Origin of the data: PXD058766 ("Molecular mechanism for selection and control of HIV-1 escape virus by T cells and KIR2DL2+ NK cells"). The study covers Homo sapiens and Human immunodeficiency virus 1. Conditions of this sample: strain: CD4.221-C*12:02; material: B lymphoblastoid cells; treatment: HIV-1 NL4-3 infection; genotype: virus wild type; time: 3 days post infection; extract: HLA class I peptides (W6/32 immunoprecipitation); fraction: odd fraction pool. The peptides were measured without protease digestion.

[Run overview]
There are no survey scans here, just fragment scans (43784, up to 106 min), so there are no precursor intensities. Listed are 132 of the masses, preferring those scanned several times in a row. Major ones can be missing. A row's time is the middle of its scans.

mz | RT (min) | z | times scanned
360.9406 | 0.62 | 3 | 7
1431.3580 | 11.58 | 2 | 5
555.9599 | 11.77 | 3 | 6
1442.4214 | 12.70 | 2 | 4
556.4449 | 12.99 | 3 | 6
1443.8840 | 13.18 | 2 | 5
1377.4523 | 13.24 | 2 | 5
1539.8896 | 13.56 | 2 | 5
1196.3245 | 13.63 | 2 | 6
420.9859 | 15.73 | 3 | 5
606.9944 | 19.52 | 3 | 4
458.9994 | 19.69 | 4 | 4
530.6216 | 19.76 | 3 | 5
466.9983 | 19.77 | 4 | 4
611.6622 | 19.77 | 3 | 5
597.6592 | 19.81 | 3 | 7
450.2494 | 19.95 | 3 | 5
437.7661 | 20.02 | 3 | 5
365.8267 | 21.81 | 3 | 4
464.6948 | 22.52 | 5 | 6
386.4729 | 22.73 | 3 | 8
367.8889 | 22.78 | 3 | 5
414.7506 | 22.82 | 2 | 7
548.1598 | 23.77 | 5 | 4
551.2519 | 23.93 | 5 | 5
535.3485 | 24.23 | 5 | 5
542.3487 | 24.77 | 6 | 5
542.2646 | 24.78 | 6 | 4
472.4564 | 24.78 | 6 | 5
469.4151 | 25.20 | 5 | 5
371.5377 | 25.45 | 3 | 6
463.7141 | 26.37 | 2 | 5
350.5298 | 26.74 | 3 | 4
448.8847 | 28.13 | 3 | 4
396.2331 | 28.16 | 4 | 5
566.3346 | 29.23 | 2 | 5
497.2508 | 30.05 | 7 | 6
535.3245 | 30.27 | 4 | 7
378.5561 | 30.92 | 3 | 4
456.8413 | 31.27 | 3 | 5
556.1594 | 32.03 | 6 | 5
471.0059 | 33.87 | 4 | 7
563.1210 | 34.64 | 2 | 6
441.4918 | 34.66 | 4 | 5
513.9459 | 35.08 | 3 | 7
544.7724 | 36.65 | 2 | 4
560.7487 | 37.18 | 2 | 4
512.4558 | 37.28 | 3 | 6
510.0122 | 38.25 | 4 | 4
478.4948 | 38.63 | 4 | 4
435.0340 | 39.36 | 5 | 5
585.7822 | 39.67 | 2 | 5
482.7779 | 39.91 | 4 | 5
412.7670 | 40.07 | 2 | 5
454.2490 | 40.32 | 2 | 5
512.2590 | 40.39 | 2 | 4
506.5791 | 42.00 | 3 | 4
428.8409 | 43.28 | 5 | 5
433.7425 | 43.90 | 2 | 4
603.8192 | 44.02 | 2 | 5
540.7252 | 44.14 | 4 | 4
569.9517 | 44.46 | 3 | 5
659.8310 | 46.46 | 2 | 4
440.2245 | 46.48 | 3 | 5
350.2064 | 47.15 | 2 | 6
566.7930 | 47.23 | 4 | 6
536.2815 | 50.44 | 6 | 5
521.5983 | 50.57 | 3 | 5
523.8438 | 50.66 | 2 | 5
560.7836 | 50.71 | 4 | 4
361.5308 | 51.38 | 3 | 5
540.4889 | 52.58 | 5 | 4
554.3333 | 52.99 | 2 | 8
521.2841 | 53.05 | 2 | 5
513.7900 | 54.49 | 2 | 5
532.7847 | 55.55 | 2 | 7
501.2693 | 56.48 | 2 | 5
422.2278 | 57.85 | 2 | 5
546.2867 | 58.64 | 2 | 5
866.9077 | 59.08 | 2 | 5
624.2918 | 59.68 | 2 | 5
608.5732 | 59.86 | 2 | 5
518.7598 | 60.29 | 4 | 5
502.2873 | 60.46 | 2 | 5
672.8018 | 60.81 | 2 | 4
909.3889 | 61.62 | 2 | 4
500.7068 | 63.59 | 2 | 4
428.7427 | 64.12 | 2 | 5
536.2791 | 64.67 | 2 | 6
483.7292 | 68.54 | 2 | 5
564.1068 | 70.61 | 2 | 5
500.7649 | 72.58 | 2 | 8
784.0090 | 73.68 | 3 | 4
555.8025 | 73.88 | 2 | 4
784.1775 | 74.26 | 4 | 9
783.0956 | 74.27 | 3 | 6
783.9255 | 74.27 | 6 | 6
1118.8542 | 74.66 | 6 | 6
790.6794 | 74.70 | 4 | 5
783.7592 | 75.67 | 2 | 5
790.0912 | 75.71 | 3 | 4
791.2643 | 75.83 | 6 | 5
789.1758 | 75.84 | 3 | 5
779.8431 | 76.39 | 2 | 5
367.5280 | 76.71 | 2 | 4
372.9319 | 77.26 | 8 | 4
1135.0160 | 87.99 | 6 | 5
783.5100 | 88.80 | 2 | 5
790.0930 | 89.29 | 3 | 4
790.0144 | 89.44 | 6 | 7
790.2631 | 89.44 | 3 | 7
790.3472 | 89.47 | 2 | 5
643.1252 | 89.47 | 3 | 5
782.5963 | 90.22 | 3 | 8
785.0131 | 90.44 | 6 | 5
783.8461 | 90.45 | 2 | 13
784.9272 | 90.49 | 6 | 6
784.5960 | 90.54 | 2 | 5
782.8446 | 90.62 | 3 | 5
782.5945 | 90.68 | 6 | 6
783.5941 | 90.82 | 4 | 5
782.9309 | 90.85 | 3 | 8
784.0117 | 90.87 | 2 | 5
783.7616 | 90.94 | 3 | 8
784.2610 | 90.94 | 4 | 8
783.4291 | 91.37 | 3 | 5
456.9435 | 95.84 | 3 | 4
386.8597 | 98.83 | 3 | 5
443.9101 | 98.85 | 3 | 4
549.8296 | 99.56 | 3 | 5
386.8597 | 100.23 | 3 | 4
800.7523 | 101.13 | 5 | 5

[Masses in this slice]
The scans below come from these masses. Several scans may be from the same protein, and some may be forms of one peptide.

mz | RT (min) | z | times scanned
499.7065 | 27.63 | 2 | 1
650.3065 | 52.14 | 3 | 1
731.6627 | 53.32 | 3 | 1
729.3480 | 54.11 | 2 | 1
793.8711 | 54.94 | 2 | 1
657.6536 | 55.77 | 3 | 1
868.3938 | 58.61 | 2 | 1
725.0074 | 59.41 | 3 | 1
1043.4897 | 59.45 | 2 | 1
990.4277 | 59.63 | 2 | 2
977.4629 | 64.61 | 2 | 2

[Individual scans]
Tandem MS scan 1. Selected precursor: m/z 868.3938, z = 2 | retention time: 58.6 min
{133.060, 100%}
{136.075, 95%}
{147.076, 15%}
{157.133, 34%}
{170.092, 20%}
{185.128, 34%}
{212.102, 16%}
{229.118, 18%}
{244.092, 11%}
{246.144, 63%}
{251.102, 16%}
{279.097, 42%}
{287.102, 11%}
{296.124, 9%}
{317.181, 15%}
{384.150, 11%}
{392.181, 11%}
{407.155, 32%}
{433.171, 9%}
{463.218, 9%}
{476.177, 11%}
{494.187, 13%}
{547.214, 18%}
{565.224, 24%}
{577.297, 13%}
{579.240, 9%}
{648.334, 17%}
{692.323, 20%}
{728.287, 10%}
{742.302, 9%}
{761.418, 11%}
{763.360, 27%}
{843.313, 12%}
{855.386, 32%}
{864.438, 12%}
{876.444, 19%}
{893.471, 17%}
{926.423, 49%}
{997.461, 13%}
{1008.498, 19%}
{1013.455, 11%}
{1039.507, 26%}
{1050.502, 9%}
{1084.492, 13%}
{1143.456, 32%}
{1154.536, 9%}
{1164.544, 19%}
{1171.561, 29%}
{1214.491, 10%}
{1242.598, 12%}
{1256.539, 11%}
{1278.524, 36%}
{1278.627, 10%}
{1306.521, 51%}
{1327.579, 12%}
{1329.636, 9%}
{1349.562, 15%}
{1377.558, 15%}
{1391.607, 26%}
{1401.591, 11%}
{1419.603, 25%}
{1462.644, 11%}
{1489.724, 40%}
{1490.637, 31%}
Proposed peptide: YDQSAYDGKDYIALN
How sure: 99%
From: HLA class I histocompatibility antigen, C alpha chain (HLA-C, P10321)
Peak assignments:
133.06  y1 +N
246.14  y2 +L
317.18  y3 +A
893.47  y8
1008.50  y9 +D
1171.56  y10 +Y
1242.60  y11 +A
1329.64  y12 +S
279.10  b2 +YD
407.16  b3 +Q
494.19  b4 +S
565.22  b5 +A
728.29  b6 +Y
843.31  b7 +D
1143.46  b10 +GKD
1306.52  b11 +Y
1419.60  b12 +I
1490.64  b13 +A
229.12  y2-NH3
876.44  y8-NH3
1154.54  y10-NH3
476.18  b4-H2O
547.21  b5-H2O
1401.59  b12-H2O
251.10  a2
1278.52  a11
1391.61  a12
1462.64  a13
157.13  internal IA-CO
185.13  internal IA
244.09  internal DQ
392.18  internal DYI
463.22  internal DYIA
136.08  Y immonium

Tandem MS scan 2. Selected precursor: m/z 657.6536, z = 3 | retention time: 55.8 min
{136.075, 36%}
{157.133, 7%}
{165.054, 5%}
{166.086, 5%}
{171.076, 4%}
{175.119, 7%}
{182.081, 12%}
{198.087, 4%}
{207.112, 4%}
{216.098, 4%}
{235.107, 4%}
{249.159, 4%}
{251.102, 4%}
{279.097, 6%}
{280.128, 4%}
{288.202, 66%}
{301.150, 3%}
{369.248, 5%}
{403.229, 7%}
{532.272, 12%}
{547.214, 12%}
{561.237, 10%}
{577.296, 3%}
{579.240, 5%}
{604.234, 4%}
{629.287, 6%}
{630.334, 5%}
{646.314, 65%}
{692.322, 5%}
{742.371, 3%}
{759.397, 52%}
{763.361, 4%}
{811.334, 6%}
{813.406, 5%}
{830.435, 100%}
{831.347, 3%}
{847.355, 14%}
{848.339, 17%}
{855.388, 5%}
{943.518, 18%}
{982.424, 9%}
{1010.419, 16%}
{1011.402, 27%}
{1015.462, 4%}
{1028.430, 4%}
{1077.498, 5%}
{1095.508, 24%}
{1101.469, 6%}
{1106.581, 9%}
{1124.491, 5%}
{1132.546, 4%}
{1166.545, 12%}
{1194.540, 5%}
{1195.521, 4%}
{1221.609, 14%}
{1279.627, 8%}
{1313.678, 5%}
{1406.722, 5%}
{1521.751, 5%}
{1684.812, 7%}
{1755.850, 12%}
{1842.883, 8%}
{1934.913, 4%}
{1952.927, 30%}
Proposed peptide: QSAYDGKDYIALNEDLR
How sure: 99%
From: HLA class I histocompatibility antigen, C alpha chain (HLA-C, P10321)
Peak assignments:
175.12  y1 +R
288.20  y2 +L
403.23  y3 +D
532.27  y4 +E
646.31  y5 +N
759.40  y6 +L
830.44  y7 +A
943.52  y8 +I
1106.58  y9 +Y
1221.61  y10 +D
1406.72  y12 +GK
1521.75  y13 +D
1684.81  y14 +Y
1755.85  y15 +A
1842.88  y16 +S
216.10  b2 +QS
1028.43  b9
629.29  y5-NH3
742.37  y6-NH3
813.41  y7-NH3
198.09  b2-H2O
547.21  b5-H2O
604.23  b6-H2O
847.36  b8-H2O
848.34  b8-NH3
1010.42  b9-H2O
1011.40  b9-NH3
1124.49  b10-NH3
1194.54  b11-H2O
1195.52  b11-NH3
207.11  internal AY-CO
235.11  internal AY
251.10  internal YD-CO
279.10  internal YD
301.15  internal DGK
136.08  Y immonium

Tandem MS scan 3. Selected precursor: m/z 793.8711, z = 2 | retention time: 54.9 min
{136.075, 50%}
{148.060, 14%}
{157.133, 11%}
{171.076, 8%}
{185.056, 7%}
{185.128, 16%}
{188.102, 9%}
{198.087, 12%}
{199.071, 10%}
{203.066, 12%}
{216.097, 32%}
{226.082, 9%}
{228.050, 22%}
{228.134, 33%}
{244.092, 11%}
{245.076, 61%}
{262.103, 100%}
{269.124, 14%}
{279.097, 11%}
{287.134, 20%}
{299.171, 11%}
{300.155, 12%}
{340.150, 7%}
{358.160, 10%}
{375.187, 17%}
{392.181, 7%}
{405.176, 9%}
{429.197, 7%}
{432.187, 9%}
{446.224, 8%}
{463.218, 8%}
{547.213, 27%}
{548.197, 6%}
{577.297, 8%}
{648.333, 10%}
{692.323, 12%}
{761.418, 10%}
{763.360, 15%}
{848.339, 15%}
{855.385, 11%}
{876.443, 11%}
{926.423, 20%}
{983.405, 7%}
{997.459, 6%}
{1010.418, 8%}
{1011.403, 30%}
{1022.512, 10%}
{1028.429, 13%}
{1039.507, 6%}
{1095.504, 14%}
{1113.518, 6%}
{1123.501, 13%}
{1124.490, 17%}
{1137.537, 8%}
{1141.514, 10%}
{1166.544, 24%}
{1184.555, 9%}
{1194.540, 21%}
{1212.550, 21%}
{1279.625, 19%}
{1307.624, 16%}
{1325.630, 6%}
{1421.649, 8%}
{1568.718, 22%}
Relative to scan 2, this peptide measures about 384.21 Da lighter. Shared peaks include that scan's b2 and b9. Shifted by that mass: scan 2's y4 to 148.06 (y1 here), y5 to 262.10 (y2 here), y6 to 375.19 (y3 here), y7 to 446.22 (y4 here), y12 to 1022.51 (y9 here).
Proposed peptide: QSAYDGKDYIALNE
How sure: 99%
From: HLA class I histocompatibility antigen, C alpha chain (HLA-C, P10321)
Peak assignments:
148.06  y1 +E
262.10  y2 +N
375.19  y3 +L
446.22  y4 +A
1022.51  y9
1137.54  y10 +D
216.10  b2 +QS
287.13  b3 +A
1028.43  b9
1141.51  b10 +I
1212.55  b11 +A
1325.63  b12 +L
244.09  y2-H2O
245.08  y2-NH3
358.16  y3-NH3
429.20  y4-NH3
198.09  b2-H2O
199.07  b2-NH3
269.12  b3-H2O
432.19  b4-H2O
547.21  b5-H2O
548.20  b5-NH3
848.34  b8-NH3
1010.42  b9-H2O
1011.40  b9-NH3
1123.50  b10-H2O
1124.49  b10-NH3
1194.54  b11-H2O
1307.62  b12-H2O
188.10  a2
1113.52  a10
1184.56  a11
157.13  internal IA-CO
185.13  internal IA
228.13  internal LN
279.10  internal YD
299.17  internal ALN
392.18  internal DYI
463.22  internal DYIA
136.08  Y immonium

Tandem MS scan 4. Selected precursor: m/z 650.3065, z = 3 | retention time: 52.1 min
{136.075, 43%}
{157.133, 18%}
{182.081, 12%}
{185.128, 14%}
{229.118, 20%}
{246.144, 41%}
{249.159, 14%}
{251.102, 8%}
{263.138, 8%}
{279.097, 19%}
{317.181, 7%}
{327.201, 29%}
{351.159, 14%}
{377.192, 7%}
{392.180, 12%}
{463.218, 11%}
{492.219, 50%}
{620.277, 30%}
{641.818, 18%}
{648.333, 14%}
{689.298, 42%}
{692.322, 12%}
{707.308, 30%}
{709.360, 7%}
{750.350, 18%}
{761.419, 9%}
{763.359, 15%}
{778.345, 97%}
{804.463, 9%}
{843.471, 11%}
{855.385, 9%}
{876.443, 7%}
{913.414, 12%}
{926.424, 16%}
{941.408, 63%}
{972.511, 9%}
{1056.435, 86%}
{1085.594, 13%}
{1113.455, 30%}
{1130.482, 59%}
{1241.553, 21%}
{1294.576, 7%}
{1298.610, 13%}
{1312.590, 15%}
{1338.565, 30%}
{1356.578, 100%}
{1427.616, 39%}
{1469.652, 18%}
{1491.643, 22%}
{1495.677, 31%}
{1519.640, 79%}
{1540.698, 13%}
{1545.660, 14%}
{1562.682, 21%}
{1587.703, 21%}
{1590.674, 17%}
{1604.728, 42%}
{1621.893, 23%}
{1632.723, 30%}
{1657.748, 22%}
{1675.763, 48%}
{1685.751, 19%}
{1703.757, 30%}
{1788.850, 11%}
Relative to scan 1, the neutral mass is about 213.12 Da heavier. Shared peaks include that scan's y2 and y3. Moved by the same mass: that scan's b2 to 492.22 (b4 here), b3 to 620.28 (b5 here), b4 to 707.31 (b6 here), b5 to 778.35 (b7 here), b6 to 941.41 (b8 here).
Proposed peptide: RGYDQSAYDGKDYIALN
How sure: 99%
From: HLA class I histocompatibility antigen, C alpha chain (HLA-C, P10321)
Peak assignments:
246.14  y2 +LN
317.18  y3 +A
377.19  b3 +RGY
492.22  b4 +D
620.28  b5 +Q
707.31  b6 +S
778.35  b7 +A
941.41  b8 +Y
1056.44  b9 +D
1113.46  b10 +G
1241.55  b11 +K
1356.58  b12 +D
1519.64  b13 +Y
1632.72  b14 +I
1703.76  b15 +A
229.12  y2-NH3
876.44  y8-NH3
1312.59  y12-NH3
689.30  b6-H2O
1338.57  b12-H2O
1685.75  b15-H2O
750.35  a7
913.41  a8
1491.64  a13
1604.73  a14
1675.76  a15
157.13  internal IA-CO
185.13  internal IA
251.10  internal YD-CO
279.10  internal YD
392.18  internal DYI
463.22  internal DYIA
136.08  Y immonium

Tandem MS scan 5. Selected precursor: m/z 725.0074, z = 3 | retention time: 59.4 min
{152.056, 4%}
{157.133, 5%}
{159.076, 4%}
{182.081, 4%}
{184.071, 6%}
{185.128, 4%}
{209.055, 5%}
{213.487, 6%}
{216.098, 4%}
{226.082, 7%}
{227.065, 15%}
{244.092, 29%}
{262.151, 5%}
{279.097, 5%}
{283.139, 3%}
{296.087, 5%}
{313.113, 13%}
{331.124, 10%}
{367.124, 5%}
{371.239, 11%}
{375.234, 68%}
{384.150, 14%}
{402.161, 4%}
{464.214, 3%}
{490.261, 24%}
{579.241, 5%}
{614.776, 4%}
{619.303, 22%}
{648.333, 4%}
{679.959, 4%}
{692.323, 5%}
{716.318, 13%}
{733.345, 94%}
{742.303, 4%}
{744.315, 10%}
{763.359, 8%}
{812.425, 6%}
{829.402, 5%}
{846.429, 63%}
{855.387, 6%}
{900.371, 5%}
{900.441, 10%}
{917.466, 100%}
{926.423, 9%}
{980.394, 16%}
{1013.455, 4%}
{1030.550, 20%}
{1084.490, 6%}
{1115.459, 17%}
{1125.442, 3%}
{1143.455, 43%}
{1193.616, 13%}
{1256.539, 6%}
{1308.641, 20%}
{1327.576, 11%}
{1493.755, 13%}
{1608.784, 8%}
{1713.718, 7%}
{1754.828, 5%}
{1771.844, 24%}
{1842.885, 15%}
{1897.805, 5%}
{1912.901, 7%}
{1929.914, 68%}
Relative to scan 2, this peptide measures about 202.06 Da heavier. Shifted by that mass: that scan's y2 to 490.26 (y4 here), y9 to 1308.64 (y11 here), y12 to 1608.78 (y14 here).
Proposed peptide: DQSAYDGKDYIALNEDLRS
How sure: 99%
From: HLA class I histocompatibility antigen, C alpha chain (HLA-C, P10321)
Peak assignments:
262.15  y2 +RS
375.23  y3 +L
490.26  y4 +D
619.30  y5 +E
733.35  y6 +N
846.43  y7 +L
917.47  y8 +A
1030.55  y9 +I
1193.62  y10 +Y
1308.64  y11 +D
1493.76  y13 +GK
1608.78  y14 +D
1771.84  y15 +Y
1842.89  y16 +A
1929.91  y17 +S
244.09  b2 +DQ
331.12  b3 +S
402.16  b4 +A
980.39  b9
1143.46  b10 +Y
1256.54  b11 +I
1327.58  b12 +A
716.32  y6-NH3
829.40  y7-NH3
900.44  y8-NH3
1754.83  y15-NH3
1912.90  y17-NH3
226.08  b2-H2O
227.07  b2-NH3
313.11  b3-H2O
384.15  b4-H2O
1125.44  b10-H2O
216.10  a2
1115.46  a10
157.13  internal IA-CO
159.08  internal SA
185.13  internal IA
279.10  internal YD
464.21  internal YDGK

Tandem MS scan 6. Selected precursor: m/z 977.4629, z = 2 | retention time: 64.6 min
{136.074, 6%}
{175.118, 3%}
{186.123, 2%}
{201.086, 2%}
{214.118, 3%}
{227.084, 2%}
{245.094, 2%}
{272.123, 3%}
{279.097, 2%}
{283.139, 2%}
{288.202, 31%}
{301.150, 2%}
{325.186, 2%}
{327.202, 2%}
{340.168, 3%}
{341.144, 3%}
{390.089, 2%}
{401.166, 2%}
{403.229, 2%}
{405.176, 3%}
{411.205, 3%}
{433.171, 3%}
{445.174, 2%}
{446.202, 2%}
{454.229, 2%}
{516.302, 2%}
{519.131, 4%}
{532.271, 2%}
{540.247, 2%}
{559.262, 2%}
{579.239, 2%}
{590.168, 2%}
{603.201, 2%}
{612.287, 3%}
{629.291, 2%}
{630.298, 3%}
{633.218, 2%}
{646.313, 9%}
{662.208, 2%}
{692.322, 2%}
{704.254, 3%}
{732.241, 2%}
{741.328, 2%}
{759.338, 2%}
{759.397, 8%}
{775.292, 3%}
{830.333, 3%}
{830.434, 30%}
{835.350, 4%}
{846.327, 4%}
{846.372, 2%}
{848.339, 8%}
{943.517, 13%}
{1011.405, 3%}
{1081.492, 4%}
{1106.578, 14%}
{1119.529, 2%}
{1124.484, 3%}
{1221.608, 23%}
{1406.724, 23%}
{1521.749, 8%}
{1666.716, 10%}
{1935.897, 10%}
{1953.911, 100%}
Compared with scan 2, this peptide measures about 17.03 Da lighter. The peaks in common include that scan's y5, y6, y7, y8, y9, y10, y12 and y13. Moved by the same mass: scan 2's b9 to 1011.41.
Proposed peptide: (pyro)-QSAYDGKDYIALNEDLR
How sure: 99%
From: HLA class I histocompatibility antigen, C alpha chain (HLA-C, P10321)
Peak assignments:
175.12  y1 +R
288.20  y2 +L
403.23  y3 +D
532.27  y4 +E
646.31  y5 +N
759.40  y6 +L
830.43  y7 +A
943.52  y8 +I
1106.58  y9 +Y
1221.61  y10 +D
1406.72  y12 +GK
1521.75  y13 +D
433.17  b4
848.34  b8
1011.41  b9 +Y
1124.48  b10 +I
1666.72  b15
629.29  y5-NH3
830.33  b8-H2O
405.18  a4
1953.91  parent
186.12  internal GK
279.10  internal YD
301.15  internal DGK
136.07  Y immonium

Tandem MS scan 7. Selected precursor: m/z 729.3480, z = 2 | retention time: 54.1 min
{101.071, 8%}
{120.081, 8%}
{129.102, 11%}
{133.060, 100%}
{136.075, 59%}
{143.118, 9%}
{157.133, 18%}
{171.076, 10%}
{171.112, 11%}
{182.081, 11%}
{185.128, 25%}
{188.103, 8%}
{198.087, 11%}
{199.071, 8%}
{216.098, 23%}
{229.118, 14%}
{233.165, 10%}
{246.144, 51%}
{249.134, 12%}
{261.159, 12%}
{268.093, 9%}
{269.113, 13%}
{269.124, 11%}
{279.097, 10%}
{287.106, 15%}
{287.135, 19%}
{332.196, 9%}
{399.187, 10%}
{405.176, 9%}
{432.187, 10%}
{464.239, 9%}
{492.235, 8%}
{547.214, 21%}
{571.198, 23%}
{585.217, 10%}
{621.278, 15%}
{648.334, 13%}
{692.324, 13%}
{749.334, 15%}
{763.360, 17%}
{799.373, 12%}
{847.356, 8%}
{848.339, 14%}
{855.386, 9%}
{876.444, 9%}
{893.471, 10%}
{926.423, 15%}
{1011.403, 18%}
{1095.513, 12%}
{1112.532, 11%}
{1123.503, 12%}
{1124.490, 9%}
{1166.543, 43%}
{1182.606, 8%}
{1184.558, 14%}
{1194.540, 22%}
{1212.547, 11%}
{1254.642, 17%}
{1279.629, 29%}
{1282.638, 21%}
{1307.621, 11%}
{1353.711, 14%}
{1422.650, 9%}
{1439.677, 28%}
Compared with scan 3, this peptide measures about 129.05 Da lighter. Shared peaks include that scan's b2, b3 and b11. Shifted by that mass: scan 3's y2 to 133.06 (y1 here), y3 to 246.14 (y2 here), y9 to 893.47 (y8 here).
Proposed peptide: QSAYDGKDYIALN
How sure: 90%
From: HLA class I histocompatibility antigen, C alpha chain (HLA-C, P10321)
Peak assignments:
133.06  y1 +N
246.14  y2 +L
893.47  y8
216.10  b2 +QS
287.14  b3 +A
1212.55  b11
229.12  y2-NH3
876.44  y8-NH3
198.09  b2-H2O
199.07  b2-NH3
269.12  b3-H2O
432.19  b4-H2O
547.21  b5-H2O
847.36  b8-H2O
848.34  b8-NH3
1011.40  b9-NH3
1123.50  b10-H2O
1124.49  b10-NH3
1194.54  b11-H2O
1307.62  b12-H2O
101.07  a1
188.10  a2
1184.56  a11
157.13  internal IA-CO
185.13  internal IA
279.10  internal YD
136.08  Y immonium

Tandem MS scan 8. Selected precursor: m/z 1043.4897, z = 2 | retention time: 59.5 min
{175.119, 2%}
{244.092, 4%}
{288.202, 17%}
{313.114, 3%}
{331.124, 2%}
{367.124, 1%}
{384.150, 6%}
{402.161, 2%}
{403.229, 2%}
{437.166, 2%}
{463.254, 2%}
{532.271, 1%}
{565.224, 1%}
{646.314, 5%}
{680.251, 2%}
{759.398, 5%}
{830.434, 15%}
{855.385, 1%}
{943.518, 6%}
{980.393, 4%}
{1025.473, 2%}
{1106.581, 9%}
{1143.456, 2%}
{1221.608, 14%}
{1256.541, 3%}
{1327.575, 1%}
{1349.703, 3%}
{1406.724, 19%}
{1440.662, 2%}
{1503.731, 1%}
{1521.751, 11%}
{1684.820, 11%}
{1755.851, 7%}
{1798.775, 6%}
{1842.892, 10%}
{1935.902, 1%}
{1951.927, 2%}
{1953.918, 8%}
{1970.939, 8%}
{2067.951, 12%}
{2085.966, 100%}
Relative to scan 5, this peptide measures about 87.04 Da lighter. Recurring here: scan 5's b2, b3, b4, b9, b10, b11 and b12. Moved by the same mass: that scan's y2 to 175.12 (y1 here), y3 to 288.20 (y2 here), y4 to 403.23 (y3 here), y5 to 532.27 (y4 here), y6 to 646.31 (y5 here).
Proposed peptide: DQSAYDGKDYIALNEDLR
How sure: 99%
From: HLA class I histocompatibility antigen, C alpha chain (HLA-C, P10321)
Peak assignments:
175.12  y1 +R
288.20  y2 +L
403.23  y3 +D
532.27  y4 +E
646.31  y5 +N
759.40  y6 +L
830.43  y7 +A
943.52  y8 +I
1106.58  y9 +Y
1221.61  y10 +D
1349.70  y11 +K
1406.72  y12 +G
1521.75  y13 +D
1684.82  y14 +Y
1755.85  y15 +A
1842.89  y16 +S
1970.94  y17 +Q
244.09  b2 +DQ
331.12  b3 +S
402.16  b4 +A
565.22  b5 +Y
680.25  b6 +D
980.39  b9 +GKD
1143.46  b10 +Y
1256.54  b11 +I
1327.58  b12 +A
1440.66  b13 +L
1798.78  b16 +NED
1503.73  y13-H2O
1953.92  y17-NH3
313.11  b3-H2O
384.15  b4-H2O
2085.97  parent
437.17  internal SAYD

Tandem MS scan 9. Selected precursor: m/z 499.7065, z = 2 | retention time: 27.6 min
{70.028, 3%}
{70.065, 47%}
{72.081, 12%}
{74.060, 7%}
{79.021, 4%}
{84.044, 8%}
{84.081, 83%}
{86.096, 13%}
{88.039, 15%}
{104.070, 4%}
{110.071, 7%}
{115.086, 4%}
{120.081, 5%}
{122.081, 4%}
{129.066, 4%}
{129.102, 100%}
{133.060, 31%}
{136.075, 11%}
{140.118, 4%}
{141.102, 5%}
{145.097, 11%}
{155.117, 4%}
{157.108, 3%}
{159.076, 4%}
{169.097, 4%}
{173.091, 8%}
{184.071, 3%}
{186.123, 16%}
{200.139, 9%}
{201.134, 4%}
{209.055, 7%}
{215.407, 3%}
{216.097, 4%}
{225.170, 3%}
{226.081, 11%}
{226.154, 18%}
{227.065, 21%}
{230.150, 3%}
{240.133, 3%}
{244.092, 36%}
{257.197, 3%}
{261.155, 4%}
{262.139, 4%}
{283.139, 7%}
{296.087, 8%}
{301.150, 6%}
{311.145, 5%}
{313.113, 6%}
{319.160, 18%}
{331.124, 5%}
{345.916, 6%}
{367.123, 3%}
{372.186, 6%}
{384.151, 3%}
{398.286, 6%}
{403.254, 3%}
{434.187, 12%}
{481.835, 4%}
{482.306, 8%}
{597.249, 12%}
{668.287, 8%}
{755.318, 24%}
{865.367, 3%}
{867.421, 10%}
Against scan 8, this peptide measures about 1087.57 Da lighter. Recurring here: that scan's b2 and b3. Moved by the same mass: scan 8's y11 to 262.14 (y2 here), y12 to 319.16 (y3 here), y13 to 434.19 (y4 here), y14 to 597.25 (y5 here), y15 to 668.29 (y6 here).
Proposed peptide: DQSAYDGKD
How sure: 99%
From: HLA class I histocompatibility antigen, C alpha chain (HLA-C, P10321)
Peak assignments:
262.14  y2 +KD
319.16  y3 +G
434.19  y4 +D
597.25  y5 +Y
668.29  y6 +A
755.32  y7 +S
244.09  b2 +DQ
331.12  b3 +S
865.37  b8
301.15  y3-H2O
226.08  b2-H2O
227.07  b2-NH3
313.11  b3-H2O
384.15  b4-H2O
88.04  a1
216.10  a2
84.04  Q-NH3 immonium
84.08  K-NH3 immonium
136.08  Y immonium

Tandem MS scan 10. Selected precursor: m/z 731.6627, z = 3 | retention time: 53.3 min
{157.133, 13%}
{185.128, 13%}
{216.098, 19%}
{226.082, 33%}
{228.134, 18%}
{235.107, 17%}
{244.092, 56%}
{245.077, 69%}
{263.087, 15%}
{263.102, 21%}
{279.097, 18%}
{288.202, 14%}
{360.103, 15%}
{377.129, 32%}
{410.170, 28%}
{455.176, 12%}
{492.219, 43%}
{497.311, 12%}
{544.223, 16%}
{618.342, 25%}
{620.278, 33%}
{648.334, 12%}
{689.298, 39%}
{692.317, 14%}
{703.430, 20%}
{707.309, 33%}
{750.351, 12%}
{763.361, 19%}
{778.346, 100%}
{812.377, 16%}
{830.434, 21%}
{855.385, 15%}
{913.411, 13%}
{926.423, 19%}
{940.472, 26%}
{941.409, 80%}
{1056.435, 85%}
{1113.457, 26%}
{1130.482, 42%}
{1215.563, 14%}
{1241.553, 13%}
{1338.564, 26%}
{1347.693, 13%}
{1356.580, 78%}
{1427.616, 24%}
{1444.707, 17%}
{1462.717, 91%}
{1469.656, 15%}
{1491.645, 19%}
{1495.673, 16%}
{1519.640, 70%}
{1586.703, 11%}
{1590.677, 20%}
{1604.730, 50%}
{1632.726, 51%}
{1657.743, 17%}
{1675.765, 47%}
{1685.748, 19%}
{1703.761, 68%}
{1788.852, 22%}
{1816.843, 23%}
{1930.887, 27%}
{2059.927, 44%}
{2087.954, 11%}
Relative to scan 4, the neutral mass is about 244.07 Da heavier. Recurring here: that scan's b8, b9, b10, b11, b12, b13, b14 and b15.
Proposed peptide: RGYDQSAYDGKDYIALNED
How sure: 99%
From: HLA class I histocompatibility antigen, C alpha chain (HLA-C, P10321)
Peak assignments:
263.09  y2 +ED
377.13  y3 +N
492.22  b4
620.28  b5 +Q
707.31  b6 +S
778.35  b7 +A
941.41  b8 +Y
1056.44  b9 +D
1113.46  b10 +G
1241.55  b11 +K
1356.58  b12 +D
1519.64  b13 +Y
1632.73  b14 +I
1703.76  b15 +A
1816.84  b16 +L
1930.89  b17 +N
2059.93  b18 +E
245.08  y2-H2O
360.10  y3-NH3
544.22  y5-NH3
689.30  b6-H2O
1338.56  b12-H2O
1685.75  b15-H2O
750.35  a7
913.41  a8
1491.65  a13
1604.73  a14
1675.77  a15
1788.85  a16
157.13  internal IA-CO
185.13  internal IA
216.10  internal QS
228.13  internal LN
235.11  internal AY
244.09  internal DQ
279.10  internal YD

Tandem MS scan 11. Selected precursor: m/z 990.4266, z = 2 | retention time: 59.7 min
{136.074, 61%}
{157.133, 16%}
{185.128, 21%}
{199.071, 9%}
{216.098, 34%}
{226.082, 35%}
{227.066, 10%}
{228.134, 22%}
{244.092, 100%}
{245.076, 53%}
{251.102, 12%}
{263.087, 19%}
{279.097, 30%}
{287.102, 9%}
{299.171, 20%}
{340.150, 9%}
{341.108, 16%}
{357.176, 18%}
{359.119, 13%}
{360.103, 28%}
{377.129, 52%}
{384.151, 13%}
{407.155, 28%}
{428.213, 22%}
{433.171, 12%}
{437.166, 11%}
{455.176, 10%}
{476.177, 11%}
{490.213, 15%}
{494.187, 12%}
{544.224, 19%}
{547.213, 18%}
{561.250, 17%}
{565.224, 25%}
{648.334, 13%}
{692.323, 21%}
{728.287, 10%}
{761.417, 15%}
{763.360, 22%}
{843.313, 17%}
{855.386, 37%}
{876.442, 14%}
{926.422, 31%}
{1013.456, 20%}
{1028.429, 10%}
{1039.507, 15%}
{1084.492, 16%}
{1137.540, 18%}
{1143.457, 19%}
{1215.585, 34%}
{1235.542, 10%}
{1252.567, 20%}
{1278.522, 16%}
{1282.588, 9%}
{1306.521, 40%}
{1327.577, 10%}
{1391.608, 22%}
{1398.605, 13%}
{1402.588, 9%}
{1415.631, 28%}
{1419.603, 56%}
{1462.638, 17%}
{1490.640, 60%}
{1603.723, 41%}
Relative to scan 10, the neutral mass is about 213.13 Da lighter. The peaks in common include scan 10's y2 and y3. Shifted by that mass: that scan's b4 to 279.10 (b2 here), b5 to 407.16 (b3 here), b6 to 494.19 (b4 here), b7 to 565.22 (b5 here), b8 to 728.29 (b6 here).
Proposed peptide: YDQSAYDGKDYIALNED
How sure: 99%
From: HLA class I histocompatibility antigen, C alpha chain (HLA-C, P10321)
Peak assignments:
263.09  y2 +ED
377.13  y3 +N
490.21  y4 +L
561.25  y5 +A
1137.54  y10
1252.57  y11 +D
1415.63  y12 +Y
279.10  b2 +YD
407.16  b3 +Q
494.19  b4 +S
565.22  b5 +A
728.29  b6 +Y
843.31  b7 +D
1028.43  b9 +GK
1143.46  b10 +D
1306.52  b11 +Y
1419.60  b12 +I
1490.64  b13 +A
1603.72  b14 +L
245.08  y2-H2O
359.12  y3-H2O
360.10  y3-NH3
544.22  y5-NH3
1235.54  y11-NH3
1398.61  y12-NH3
476.18  b4-H2O
547.21  b5-H2O
1402.59  b12-NH3
251.10  a2
1278.52  a11
1391.61  a12
1462.64  a13
157.13  internal IA-CO
185.13  internal IA
216.10  internal QS
228.13  internal LN
244.09  internal DQ
299.17  internal ALN
357.18  internal LNE
428.21  internal ALNE
437.17  internal SAYD
136.07  Y immonium

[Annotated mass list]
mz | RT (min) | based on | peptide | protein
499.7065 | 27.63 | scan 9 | DQSAYDGKD | HLA-C
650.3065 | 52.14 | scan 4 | RGYDQSAYDGKDYIALN | HLA-C
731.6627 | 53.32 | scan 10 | RGYDQSAYDGKDYIALNED | HLA-C
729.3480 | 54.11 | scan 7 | QSAYDGKDYIALN | HLA-C
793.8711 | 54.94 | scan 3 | QSAYDGKDYIALNE | HLA-C
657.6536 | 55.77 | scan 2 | QSAYDGKDYIALNEDLR | HLA-C
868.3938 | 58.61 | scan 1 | YDQSAYDGKDYIALN | HLA-C
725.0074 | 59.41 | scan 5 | DQSAYDGKDYIALNEDLRS | HLA-C
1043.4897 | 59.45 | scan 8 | DQSAYDGKDYIALNEDLR | HLA-C
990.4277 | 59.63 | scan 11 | YDQSAYDGKDYIALNED | HLA-C
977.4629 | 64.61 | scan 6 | (pyro)-QSAYDGKDYIALNEDLR | HLA-C

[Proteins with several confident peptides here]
- Scans 1, 2, 3, 4, 5, 6, 7, 8, 9, 10 and 11: 10 peptides of HLA class I histocompatibility antigen, C alpha chain (HLA-C, P10321). These scans cover residues 135-156 of its 366 residues.